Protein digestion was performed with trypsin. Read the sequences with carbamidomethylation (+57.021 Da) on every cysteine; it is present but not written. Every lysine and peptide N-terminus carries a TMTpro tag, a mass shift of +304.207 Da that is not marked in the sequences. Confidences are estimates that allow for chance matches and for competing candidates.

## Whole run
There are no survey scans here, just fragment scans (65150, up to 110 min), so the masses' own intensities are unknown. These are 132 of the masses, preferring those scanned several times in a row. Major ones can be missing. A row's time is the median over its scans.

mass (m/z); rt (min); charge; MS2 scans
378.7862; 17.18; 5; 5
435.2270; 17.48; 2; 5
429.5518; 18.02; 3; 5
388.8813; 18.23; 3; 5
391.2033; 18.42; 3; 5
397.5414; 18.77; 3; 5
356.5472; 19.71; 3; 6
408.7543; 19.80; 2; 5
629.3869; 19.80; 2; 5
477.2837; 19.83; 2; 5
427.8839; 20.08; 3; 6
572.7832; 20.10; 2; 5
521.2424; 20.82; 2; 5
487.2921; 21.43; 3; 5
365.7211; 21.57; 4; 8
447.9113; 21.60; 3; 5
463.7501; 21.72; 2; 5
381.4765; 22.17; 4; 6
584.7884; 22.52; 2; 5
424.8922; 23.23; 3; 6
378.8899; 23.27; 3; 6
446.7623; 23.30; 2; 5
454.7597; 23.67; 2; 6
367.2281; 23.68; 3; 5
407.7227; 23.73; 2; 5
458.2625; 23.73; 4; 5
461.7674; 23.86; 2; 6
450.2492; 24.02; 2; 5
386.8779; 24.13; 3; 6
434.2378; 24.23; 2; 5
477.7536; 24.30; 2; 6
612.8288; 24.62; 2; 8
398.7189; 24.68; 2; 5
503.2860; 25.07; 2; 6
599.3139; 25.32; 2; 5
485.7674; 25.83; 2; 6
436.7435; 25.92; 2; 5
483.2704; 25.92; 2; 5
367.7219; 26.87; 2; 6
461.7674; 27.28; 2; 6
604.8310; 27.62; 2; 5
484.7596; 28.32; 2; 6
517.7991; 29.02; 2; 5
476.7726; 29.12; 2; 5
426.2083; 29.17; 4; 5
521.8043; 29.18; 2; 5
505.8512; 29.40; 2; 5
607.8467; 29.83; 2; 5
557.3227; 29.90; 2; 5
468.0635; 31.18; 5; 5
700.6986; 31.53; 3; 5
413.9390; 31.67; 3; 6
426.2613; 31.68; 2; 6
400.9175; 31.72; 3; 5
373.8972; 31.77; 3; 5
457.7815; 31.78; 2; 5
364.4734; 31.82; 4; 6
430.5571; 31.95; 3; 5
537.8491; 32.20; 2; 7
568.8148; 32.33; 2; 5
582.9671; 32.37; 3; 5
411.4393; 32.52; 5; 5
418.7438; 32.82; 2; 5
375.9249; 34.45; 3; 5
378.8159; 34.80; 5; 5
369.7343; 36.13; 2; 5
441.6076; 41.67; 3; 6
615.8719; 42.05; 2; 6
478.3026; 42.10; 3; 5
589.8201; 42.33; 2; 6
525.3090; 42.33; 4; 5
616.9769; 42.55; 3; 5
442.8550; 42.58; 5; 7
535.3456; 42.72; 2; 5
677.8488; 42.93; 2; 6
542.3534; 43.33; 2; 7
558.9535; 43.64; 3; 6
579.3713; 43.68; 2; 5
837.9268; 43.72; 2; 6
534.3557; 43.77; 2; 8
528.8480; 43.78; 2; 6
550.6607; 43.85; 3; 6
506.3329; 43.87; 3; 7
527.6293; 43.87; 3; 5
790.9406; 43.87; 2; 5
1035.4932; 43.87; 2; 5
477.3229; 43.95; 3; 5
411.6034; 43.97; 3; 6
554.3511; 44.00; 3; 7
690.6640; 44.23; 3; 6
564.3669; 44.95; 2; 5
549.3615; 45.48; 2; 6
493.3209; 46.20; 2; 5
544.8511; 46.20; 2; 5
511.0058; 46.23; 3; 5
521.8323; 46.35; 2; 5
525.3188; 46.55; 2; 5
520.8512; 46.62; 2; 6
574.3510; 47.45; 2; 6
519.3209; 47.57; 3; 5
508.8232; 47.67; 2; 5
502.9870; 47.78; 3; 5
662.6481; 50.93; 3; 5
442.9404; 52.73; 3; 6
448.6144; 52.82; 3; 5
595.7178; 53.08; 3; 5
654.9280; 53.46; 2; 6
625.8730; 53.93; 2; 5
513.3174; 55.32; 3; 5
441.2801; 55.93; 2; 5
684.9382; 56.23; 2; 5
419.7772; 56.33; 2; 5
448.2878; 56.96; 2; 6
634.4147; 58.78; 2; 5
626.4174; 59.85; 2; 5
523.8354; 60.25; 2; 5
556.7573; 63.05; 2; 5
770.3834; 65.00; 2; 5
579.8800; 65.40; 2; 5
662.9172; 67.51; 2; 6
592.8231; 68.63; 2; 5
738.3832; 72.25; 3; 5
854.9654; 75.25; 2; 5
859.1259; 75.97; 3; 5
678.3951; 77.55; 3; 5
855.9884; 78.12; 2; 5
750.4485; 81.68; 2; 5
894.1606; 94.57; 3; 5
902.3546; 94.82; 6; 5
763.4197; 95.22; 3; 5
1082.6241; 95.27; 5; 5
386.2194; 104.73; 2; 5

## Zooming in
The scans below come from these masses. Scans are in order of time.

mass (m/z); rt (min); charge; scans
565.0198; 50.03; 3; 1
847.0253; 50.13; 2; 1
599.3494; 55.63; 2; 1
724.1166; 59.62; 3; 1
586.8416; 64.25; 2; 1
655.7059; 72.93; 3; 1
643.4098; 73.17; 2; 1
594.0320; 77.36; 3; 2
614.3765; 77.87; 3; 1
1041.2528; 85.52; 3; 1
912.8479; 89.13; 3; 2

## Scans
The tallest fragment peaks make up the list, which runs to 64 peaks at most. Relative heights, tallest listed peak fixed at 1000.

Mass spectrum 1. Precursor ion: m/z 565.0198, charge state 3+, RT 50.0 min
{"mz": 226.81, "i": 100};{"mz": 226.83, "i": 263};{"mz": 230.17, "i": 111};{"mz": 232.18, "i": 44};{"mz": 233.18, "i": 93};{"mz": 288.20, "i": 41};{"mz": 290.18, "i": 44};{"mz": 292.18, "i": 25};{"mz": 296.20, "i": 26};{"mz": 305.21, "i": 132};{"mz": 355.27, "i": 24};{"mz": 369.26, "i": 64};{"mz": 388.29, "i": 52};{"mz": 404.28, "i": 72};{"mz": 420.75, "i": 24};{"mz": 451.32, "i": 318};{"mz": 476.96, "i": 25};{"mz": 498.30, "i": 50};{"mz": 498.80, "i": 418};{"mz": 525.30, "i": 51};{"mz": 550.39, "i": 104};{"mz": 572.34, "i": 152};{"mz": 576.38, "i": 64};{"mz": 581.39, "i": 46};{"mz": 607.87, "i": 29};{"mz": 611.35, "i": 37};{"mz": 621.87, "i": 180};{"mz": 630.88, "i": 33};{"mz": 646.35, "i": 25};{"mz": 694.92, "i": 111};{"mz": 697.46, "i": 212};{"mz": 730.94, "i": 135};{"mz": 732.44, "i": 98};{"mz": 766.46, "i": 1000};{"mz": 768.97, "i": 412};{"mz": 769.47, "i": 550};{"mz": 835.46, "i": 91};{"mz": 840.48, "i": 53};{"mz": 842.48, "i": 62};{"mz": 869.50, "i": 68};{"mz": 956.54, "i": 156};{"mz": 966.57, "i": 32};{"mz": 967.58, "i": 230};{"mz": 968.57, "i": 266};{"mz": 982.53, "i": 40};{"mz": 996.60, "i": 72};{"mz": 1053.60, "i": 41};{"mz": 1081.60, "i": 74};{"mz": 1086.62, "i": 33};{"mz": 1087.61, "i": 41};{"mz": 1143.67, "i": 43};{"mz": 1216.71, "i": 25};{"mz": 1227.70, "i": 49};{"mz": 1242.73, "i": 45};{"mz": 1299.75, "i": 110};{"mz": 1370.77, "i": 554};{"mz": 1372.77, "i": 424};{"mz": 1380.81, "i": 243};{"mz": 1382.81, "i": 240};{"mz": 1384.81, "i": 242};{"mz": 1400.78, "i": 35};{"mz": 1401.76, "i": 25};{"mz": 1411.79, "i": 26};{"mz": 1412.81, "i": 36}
Fragment assignments:
451.32	y1 +K
550.39	y2 +V
697.46	y3 +F
869.50	y5 +GD
956.54	y6 +S
369.26	b1++ +K
996.60	b4 +SGD
498.80	b4++
1143.67	b5 +F
572.34	b5++
1242.73	b6 +V
621.87	b6++
305.21	tag ion
Putative peptide: KSGDFVK 99%

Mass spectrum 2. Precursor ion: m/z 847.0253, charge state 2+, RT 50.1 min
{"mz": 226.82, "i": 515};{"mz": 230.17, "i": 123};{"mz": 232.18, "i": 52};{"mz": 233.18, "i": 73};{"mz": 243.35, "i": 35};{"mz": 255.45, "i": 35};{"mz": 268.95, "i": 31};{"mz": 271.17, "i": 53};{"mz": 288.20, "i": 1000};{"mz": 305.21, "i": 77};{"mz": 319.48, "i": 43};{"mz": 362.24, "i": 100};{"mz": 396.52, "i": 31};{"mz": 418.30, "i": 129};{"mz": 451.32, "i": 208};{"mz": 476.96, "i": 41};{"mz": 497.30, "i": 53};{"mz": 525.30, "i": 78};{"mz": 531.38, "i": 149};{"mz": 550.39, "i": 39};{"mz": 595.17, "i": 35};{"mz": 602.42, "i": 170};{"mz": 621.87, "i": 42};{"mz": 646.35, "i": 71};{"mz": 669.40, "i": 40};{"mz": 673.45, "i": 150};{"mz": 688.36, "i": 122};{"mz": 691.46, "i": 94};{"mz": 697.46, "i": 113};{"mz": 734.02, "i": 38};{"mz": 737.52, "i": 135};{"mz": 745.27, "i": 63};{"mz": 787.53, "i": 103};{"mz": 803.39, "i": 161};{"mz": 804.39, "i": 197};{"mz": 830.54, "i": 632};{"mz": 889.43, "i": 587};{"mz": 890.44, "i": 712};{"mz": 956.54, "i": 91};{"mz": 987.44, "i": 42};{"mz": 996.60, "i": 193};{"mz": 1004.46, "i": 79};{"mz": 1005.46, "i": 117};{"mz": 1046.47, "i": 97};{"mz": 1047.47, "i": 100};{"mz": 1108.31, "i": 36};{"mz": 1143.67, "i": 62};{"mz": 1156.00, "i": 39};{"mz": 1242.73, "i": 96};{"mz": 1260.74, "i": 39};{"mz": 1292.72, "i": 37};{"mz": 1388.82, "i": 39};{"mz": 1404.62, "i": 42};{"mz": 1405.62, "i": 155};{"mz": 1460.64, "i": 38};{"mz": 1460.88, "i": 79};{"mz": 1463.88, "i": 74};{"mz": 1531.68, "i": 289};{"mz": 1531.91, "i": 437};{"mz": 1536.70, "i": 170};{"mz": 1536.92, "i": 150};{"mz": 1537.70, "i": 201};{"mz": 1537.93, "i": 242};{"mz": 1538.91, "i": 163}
Same neutral mass as scan 1, in a different charge state and at about the same time. Shared peaks include that scan's b4, b5, b6, b6++, y1, y2, y3 and y6.
Fragment assignments:
451.32	y1 +K
550.39	y2 +V
697.46	y3 +F
956.54	y6 +SGD
737.52	b1 +K
996.60	b4 +SGD
1143.67	b5 +F
1242.73	b6 +V
621.87	b6++
305.21	tag ion
Putative peptide: KSGDFVK 85% / other 15%

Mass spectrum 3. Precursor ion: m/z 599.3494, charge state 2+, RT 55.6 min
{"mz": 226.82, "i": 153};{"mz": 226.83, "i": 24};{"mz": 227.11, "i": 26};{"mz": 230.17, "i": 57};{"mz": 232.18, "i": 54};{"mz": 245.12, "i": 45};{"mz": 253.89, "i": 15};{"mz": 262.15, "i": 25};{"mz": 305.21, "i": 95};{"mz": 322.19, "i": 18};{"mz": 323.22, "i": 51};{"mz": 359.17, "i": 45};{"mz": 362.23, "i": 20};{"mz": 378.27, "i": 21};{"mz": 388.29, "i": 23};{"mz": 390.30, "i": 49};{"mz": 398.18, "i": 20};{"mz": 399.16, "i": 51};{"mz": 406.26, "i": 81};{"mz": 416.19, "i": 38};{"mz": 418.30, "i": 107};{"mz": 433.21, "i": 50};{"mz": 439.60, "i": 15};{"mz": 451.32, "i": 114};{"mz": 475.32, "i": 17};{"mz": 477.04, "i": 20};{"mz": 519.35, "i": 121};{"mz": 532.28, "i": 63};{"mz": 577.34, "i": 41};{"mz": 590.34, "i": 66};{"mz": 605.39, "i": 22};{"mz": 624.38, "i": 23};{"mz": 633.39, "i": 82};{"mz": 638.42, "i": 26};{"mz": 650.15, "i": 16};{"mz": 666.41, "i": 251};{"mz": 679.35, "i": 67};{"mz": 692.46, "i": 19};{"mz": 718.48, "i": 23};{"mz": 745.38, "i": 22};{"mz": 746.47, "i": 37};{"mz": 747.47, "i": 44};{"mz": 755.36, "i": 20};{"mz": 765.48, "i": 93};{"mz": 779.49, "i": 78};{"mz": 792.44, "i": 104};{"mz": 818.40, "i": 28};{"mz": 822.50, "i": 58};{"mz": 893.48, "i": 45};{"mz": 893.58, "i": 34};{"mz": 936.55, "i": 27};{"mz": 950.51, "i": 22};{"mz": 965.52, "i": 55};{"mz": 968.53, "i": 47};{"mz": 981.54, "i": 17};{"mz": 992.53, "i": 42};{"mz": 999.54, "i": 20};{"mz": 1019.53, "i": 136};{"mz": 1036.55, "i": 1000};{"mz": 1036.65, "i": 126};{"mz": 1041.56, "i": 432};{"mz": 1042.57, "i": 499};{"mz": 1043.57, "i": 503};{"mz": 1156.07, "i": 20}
Fragment assignments:
262.15	y2 +SR
433.21	y4 +GN
532.28	y5 +V
679.35	y6 +F
792.44	y7 +L
406.26	b1 +T
519.35	b2 +L
666.41	b3 +F
765.48	b4 +V
822.50	b5 +G
936.55	b6 +N
245.12	y2-NH3
359.17	y3-NH3
416.19	y4-NH3
747.47	b4-H2O
378.27	a1
638.42	a3
590.34	parent-H2O++
305.21	tag ion
Putative peptide: TLFVGNSR 99%

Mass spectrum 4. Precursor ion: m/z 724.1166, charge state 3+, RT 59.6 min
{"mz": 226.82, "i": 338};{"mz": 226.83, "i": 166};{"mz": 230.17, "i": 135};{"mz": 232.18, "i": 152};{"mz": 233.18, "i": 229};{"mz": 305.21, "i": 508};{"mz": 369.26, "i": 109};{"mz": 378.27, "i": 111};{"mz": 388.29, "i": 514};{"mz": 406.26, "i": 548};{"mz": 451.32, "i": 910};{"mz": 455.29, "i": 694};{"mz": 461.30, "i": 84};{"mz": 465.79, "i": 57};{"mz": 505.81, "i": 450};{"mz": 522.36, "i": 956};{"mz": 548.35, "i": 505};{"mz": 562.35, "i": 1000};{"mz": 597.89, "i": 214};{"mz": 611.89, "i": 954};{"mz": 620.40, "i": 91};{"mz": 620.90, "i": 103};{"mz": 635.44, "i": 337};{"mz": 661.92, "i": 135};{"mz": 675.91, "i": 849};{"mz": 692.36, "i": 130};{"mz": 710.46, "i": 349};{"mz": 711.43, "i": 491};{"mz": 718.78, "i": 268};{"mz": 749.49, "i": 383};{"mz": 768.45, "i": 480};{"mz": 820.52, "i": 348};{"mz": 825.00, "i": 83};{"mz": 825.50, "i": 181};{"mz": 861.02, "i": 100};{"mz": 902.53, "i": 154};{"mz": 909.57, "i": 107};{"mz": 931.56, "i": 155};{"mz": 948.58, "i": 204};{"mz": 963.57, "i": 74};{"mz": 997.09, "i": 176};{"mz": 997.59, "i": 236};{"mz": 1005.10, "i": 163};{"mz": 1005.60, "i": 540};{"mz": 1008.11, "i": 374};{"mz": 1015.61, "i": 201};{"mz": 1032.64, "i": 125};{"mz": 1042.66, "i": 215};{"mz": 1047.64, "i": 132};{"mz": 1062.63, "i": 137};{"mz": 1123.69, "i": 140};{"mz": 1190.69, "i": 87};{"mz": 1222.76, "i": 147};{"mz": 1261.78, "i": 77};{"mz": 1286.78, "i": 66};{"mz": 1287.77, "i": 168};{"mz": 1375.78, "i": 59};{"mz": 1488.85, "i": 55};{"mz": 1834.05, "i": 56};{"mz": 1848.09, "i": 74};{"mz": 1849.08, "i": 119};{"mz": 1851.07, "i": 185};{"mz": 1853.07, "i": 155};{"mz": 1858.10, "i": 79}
Fragment assignments:
451.32	y1 +K
522.36	y2 +A
635.44	y3 +L
749.49	y4 +N
820.52	y5 +A
948.58	y6 +Q
1047.64	y7 +V
1261.78	y9 +TL
369.26	b1++ +K
909.57	b3 +GD
455.29	b3++
505.81	b4++ +T
1123.69	b5 +L
562.35	b5++
1222.76	b6 +V
611.89	b6++
675.91	b7++ +Q
711.43	b8++ +A
768.45	b9++ +N
825.00	b10++ +L
931.56	y6-NH3
305.21	tag ion
Putative peptide: KGDTLVQANLAK 99%

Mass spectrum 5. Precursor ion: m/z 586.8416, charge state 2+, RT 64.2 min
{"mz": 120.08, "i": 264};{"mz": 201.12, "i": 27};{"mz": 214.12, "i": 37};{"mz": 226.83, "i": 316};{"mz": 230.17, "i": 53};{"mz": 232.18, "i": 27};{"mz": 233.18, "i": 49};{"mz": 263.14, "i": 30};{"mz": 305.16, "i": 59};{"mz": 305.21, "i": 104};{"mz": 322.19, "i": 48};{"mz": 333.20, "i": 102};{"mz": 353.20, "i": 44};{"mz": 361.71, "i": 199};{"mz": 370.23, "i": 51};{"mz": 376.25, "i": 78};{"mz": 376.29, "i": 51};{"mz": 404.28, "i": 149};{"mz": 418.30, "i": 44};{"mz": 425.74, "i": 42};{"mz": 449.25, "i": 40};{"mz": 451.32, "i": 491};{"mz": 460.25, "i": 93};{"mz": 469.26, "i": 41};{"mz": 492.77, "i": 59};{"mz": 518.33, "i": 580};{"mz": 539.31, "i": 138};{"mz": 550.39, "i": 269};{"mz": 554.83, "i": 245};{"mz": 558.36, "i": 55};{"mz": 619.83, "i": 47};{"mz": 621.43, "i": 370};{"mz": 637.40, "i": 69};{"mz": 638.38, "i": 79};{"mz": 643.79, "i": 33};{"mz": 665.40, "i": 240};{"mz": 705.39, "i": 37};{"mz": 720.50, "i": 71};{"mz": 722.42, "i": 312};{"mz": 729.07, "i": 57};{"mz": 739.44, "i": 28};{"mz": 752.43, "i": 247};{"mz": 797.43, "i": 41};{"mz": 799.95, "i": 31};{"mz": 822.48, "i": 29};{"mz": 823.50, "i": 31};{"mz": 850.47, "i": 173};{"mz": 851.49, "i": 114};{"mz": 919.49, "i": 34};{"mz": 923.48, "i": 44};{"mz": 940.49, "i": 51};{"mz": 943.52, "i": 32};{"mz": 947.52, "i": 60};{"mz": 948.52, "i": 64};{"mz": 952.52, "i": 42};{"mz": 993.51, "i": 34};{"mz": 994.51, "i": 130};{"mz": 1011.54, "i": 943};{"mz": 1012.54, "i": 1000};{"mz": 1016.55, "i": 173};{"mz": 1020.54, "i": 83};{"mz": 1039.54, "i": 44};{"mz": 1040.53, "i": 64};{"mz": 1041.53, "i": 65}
Fragment assignments:
322.19	y2 +FR
797.43	y6
376.25	b1 +A
539.31	b2 +Y
638.38	b3 +V
752.43	b4 +N
851.49	b5 +V
305.16	y2-NH3
823.50	a5
120.08	imm. F
305.21	tag ion
Putative peptide: AYVNVFR 90%
Further peaks fit a co-eluting peptide: VNFGQSTVAVK/3 at m/z 586.68, with y1 451.32, b2 518.33, y2 550.39, y3 621.43, b3 665.40, y4 720.50, b4 722.42, b5 850.47

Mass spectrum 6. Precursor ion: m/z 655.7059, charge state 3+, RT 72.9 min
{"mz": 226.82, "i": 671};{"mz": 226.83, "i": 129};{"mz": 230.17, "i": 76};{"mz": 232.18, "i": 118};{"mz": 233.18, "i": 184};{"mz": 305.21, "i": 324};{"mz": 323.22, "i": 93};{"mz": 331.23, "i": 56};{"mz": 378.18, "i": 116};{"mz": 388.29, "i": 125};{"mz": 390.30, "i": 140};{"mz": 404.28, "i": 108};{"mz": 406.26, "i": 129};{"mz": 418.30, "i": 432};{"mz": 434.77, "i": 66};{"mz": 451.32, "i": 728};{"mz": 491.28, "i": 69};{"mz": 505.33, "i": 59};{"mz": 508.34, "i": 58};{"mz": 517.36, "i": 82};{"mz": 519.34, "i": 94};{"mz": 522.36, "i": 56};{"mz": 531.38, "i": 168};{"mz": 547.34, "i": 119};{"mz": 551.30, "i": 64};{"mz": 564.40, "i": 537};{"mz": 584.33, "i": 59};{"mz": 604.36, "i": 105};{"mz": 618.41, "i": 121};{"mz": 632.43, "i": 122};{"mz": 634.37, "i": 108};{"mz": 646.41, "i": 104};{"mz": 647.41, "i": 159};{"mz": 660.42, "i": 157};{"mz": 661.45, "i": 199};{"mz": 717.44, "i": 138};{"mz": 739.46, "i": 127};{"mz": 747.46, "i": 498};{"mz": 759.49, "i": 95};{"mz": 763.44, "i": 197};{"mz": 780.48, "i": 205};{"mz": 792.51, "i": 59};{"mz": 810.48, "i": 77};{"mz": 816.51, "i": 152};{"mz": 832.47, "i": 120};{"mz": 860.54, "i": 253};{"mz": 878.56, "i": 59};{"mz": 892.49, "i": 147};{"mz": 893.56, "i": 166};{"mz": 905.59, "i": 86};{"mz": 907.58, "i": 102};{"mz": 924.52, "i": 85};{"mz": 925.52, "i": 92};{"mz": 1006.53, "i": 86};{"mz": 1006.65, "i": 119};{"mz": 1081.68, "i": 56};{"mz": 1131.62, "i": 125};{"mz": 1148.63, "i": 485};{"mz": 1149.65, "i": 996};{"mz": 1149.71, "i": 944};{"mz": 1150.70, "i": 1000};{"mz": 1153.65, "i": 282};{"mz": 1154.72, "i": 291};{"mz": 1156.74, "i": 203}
Fragment assignments:
451.32	y1 +K
564.40	y2 +I
661.45	y3 +P
331.23	y3++
491.28	b2 +GE
604.36	b3 +I
717.44	b4 +I
832.47	b5 +D
305.21	tag ion
Putative peptide: GEIIDEDDLPIK 90%

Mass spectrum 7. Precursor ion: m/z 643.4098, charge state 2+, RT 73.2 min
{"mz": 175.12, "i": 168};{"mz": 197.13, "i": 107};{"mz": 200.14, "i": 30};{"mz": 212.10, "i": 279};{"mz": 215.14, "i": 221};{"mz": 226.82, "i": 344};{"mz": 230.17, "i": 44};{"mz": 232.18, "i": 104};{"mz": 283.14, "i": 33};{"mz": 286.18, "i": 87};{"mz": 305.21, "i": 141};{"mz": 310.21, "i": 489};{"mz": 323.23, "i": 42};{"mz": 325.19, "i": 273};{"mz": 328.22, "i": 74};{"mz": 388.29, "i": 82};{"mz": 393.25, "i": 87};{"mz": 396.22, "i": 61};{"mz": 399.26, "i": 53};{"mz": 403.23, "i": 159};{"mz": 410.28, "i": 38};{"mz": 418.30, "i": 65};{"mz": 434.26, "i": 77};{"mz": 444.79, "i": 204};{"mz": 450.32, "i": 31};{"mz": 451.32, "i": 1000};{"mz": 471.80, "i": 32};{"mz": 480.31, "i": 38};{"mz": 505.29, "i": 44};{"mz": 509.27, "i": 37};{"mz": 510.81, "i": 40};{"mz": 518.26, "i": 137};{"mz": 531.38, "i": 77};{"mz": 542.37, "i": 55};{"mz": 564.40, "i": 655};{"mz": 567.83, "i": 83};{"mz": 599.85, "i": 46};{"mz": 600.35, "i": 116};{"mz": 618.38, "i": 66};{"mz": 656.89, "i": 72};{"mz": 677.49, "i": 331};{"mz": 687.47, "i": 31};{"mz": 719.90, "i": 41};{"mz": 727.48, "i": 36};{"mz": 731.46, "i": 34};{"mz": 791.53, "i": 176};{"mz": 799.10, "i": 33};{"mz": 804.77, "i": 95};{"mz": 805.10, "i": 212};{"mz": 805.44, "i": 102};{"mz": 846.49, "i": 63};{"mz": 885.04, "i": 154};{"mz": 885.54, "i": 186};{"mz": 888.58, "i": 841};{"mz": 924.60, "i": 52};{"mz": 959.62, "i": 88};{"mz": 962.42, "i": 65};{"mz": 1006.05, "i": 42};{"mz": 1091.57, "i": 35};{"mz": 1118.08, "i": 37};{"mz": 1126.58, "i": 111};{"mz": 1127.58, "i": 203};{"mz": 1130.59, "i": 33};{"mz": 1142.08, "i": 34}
Fragment assignments: -
Putative peptide: unknown

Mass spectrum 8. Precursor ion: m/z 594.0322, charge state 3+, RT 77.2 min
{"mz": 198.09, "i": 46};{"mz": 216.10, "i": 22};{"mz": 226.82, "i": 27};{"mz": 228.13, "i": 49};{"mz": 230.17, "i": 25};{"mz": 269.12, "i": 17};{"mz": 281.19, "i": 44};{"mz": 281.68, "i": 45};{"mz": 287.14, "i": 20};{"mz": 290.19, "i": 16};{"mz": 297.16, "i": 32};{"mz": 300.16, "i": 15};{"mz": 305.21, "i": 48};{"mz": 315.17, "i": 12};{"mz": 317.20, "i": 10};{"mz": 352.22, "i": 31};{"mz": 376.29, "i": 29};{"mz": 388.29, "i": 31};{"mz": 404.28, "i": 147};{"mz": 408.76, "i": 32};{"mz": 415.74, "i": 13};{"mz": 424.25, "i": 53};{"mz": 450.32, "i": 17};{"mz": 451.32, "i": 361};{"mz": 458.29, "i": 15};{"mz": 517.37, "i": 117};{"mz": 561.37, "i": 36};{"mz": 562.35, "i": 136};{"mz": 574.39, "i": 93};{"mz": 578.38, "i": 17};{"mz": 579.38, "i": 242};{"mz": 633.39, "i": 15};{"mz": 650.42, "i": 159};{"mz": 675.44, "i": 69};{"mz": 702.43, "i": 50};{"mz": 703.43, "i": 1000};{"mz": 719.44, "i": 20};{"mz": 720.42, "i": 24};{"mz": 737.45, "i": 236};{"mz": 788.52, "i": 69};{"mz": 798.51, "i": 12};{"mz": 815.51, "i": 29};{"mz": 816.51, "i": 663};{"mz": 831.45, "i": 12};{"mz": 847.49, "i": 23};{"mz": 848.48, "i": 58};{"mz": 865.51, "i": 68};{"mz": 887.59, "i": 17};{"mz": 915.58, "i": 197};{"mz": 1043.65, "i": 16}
Fragment assignments:
451.32	y1 +K
579.38	y2 +Q
290.19	y2++
650.42	y3 +A
737.45	y4 +S
865.51	y5 +Q
404.28	b1 +V
517.37	b2 +L
574.39	b3 +G
703.43	b4 +E
816.51	b5 +I
915.58	b6 +V
1043.65	b7 +Q
561.37	y2-H2O
562.35	y2-NH3
281.68	y2-NH3++
633.39	y3-NH3
317.20	y3-NH3++
719.44	y4-H2O
720.42	y4-NH3
847.49	y5-H2O
848.48	y5-NH3
424.25	y5-H2O++
798.51	b5-H2O
376.29	a1
675.44	a4
788.52	a5
887.59	a6
198.09	internal-QS-H2O
216.10	internal-QS
228.13	internal-VQ
269.12	internal-QSA-H2O
287.14	internal-QSA
297.16	internal-VQS-H2O
300.16	internal-LGE
315.17	internal-VQS
305.21	tag ion
Putative peptide: VLGEIVQSAQK 99%

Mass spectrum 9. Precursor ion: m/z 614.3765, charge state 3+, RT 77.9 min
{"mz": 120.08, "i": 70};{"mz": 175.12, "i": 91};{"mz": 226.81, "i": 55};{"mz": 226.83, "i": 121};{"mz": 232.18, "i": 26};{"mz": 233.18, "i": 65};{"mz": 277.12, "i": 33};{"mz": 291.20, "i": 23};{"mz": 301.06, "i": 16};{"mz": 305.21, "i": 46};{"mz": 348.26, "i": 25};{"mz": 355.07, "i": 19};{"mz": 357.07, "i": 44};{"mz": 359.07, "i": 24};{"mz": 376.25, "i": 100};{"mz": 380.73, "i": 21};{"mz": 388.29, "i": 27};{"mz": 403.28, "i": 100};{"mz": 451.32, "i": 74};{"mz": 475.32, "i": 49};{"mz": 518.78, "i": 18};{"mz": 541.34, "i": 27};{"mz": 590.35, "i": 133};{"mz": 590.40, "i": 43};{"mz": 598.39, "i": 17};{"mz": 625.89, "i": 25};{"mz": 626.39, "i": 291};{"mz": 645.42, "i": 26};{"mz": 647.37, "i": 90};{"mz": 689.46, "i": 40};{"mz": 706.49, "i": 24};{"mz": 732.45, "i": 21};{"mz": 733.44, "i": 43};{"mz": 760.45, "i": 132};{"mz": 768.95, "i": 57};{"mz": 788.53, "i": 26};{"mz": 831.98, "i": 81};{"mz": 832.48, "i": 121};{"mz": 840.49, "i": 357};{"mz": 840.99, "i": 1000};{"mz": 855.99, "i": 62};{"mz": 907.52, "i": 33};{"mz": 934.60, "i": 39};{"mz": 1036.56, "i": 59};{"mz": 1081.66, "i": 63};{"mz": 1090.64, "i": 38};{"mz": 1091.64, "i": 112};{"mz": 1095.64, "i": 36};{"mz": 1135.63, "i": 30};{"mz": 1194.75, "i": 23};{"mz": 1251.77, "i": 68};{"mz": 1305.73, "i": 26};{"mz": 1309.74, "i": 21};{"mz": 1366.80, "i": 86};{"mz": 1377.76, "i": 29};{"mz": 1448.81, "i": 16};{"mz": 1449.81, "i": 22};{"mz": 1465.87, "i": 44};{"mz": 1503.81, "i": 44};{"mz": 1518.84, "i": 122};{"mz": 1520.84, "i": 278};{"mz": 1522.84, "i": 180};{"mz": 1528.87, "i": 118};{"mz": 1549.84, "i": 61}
Fragment assignments:
175.12	y1 +R
706.49	y3 +VK
403.28	y4++ +V
934.60	y5 +E
1081.66	y6 +F
541.34	y6++
1194.75	y7 +L
1251.77	y8 +G
626.39	y8++
1366.80	y9 +N(deam)
1465.87	y10 +V
733.44	y10++
376.25	b1 +A
475.32	b2 +V
590.35	b3 +N(deam)
647.37	b4 +G
760.45	b5 +L
907.52	b6 +F
1036.56	b7 +E
1135.63	b8 +V
590.40	y2-NH3
689.46	y3-NH3
788.53	y4-NH3
348.26	a1
732.45	a5
120.08	imm. F
305.21	tag ion
Putative peptide: AVN(deam)GLFEVVKR 99%

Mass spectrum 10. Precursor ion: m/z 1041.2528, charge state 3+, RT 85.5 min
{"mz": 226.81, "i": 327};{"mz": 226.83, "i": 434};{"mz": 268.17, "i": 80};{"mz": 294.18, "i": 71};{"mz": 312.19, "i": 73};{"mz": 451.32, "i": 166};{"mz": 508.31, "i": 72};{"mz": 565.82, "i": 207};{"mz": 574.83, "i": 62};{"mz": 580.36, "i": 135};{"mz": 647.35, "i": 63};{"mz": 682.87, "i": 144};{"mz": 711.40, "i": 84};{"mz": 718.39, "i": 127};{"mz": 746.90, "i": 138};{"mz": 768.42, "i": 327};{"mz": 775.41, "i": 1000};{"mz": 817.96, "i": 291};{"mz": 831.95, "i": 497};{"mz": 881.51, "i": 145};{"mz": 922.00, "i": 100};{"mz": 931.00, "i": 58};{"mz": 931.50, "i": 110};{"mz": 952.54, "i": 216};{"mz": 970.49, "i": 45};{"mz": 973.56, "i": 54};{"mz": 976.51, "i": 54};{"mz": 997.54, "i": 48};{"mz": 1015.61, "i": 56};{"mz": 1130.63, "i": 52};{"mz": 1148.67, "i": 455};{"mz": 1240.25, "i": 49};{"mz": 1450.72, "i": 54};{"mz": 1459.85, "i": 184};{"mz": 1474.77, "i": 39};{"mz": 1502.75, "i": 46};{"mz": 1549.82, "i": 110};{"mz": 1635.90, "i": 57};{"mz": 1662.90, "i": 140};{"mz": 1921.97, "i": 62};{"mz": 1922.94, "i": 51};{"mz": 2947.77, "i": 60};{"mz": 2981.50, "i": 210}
Fragment assignments:
451.32	y1 +K
580.36	y2 +E
711.40	y3 +M
768.42	y4 +G
881.51	y5 +L
952.54	y6 +A
1148.67	y8 +PV
574.83	y8++
1459.85	y11 +PTL
1015.61	b3 +YKD
508.31	b3++
1130.63	b4 +D
565.82	b4++
647.35	b5++ +Y
682.87	b6++ +A
718.39	b7++ +A
746.90	b8++ +G
1549.82	b9 +G
775.41	b9++
1662.90	b10 +I
831.95	b10++
931.00	b12++ +PT
1474.77	b8-H2O
922.00	b12-H2O++
268.17	internal-GIP
294.18	internal-IPT-H2O
312.19	internal-IPT
931.50	b12++ iso1
Putative peptide: YKDDYAAGGIPTLPVALGMEK 99%

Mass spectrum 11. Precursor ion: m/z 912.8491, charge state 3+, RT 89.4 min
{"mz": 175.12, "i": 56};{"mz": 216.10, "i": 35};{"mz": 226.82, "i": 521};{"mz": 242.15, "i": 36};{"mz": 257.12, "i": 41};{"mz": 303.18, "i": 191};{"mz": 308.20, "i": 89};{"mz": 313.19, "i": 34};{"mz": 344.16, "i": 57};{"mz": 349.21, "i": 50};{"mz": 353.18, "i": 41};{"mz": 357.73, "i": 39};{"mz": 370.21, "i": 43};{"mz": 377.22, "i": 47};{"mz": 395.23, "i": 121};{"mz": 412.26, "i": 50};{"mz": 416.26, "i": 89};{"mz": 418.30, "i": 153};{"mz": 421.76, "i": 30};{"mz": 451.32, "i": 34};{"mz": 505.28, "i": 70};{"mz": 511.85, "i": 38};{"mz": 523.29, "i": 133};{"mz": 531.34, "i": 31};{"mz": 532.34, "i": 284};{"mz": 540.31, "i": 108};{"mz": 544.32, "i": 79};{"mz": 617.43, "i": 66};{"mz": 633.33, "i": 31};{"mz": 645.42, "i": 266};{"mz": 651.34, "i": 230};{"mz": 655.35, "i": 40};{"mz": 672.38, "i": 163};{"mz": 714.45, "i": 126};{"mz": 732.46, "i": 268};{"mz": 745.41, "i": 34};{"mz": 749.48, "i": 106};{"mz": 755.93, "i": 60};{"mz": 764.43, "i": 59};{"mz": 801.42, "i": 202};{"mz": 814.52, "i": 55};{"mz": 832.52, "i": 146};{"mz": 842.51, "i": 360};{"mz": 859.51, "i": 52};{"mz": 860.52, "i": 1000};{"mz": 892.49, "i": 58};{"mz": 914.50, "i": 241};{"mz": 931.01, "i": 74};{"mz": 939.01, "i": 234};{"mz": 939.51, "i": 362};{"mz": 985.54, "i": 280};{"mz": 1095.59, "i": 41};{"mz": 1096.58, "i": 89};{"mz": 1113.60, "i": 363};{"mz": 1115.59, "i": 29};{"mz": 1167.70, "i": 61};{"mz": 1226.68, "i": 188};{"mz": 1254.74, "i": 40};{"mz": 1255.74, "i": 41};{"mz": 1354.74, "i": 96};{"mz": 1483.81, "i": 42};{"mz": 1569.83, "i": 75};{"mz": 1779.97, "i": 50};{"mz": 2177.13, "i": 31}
Fragment assignments:
175.12	y1 +R
303.18	y3 +GA
416.26	y4 +I
544.32	y5 +Q
672.38	y6 +Q
801.42	y7 +E
914.50	y8 +L
985.54	y9 +A
1113.60	y10 +Q
1226.68	y11 +I
1354.74	y12 +Q
1569.83	y14 +SQ
1779.97	y16 +PL
939.01	y17++ +P
418.30	b1 +L
532.34	b2 +N
645.42	b3 +I
732.46	b4 +S
860.52	b5 +Q
1167.70	b8 +PPL
1254.74	b9 +S
655.35	y6-NH3
1095.59	y10-H2O
1096.58	y10-NH3
714.45	b4-H2O
842.51	b5-H2O
617.43	a3
832.52	a5
216.10	internal-SQ
242.15	internal-QI
257.12	internal-QQ
308.20	internal-PPL
313.19	internal-IQA
344.16	internal-SQQ
370.21	internal-QQI
395.23	internal-PPLS
523.29	internal-PPLSQ
651.34	internal-PPLSQQ
939.51	y17++ iso1
1255.74	b9 iso1
Putative peptide: LNISQPPLSQQIQALEQQIGAR 99%

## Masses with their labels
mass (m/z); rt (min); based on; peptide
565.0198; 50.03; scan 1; KSGDFVK
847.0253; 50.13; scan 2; KSGDFVK
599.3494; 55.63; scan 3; TLFVGNSR
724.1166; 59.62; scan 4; KGDTLVQANLAK
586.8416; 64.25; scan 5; AYVNVFR
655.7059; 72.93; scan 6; GEIIDEDDLPIK
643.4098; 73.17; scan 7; unassigned
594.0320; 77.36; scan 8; VLGEIVQSAQK
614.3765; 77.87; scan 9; AVN(deam)GLFEVVKR
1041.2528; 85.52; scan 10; YKDDYAAGGIPTLPVALGMEK
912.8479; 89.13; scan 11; LNISQPPLSQQIQALEQQIGAR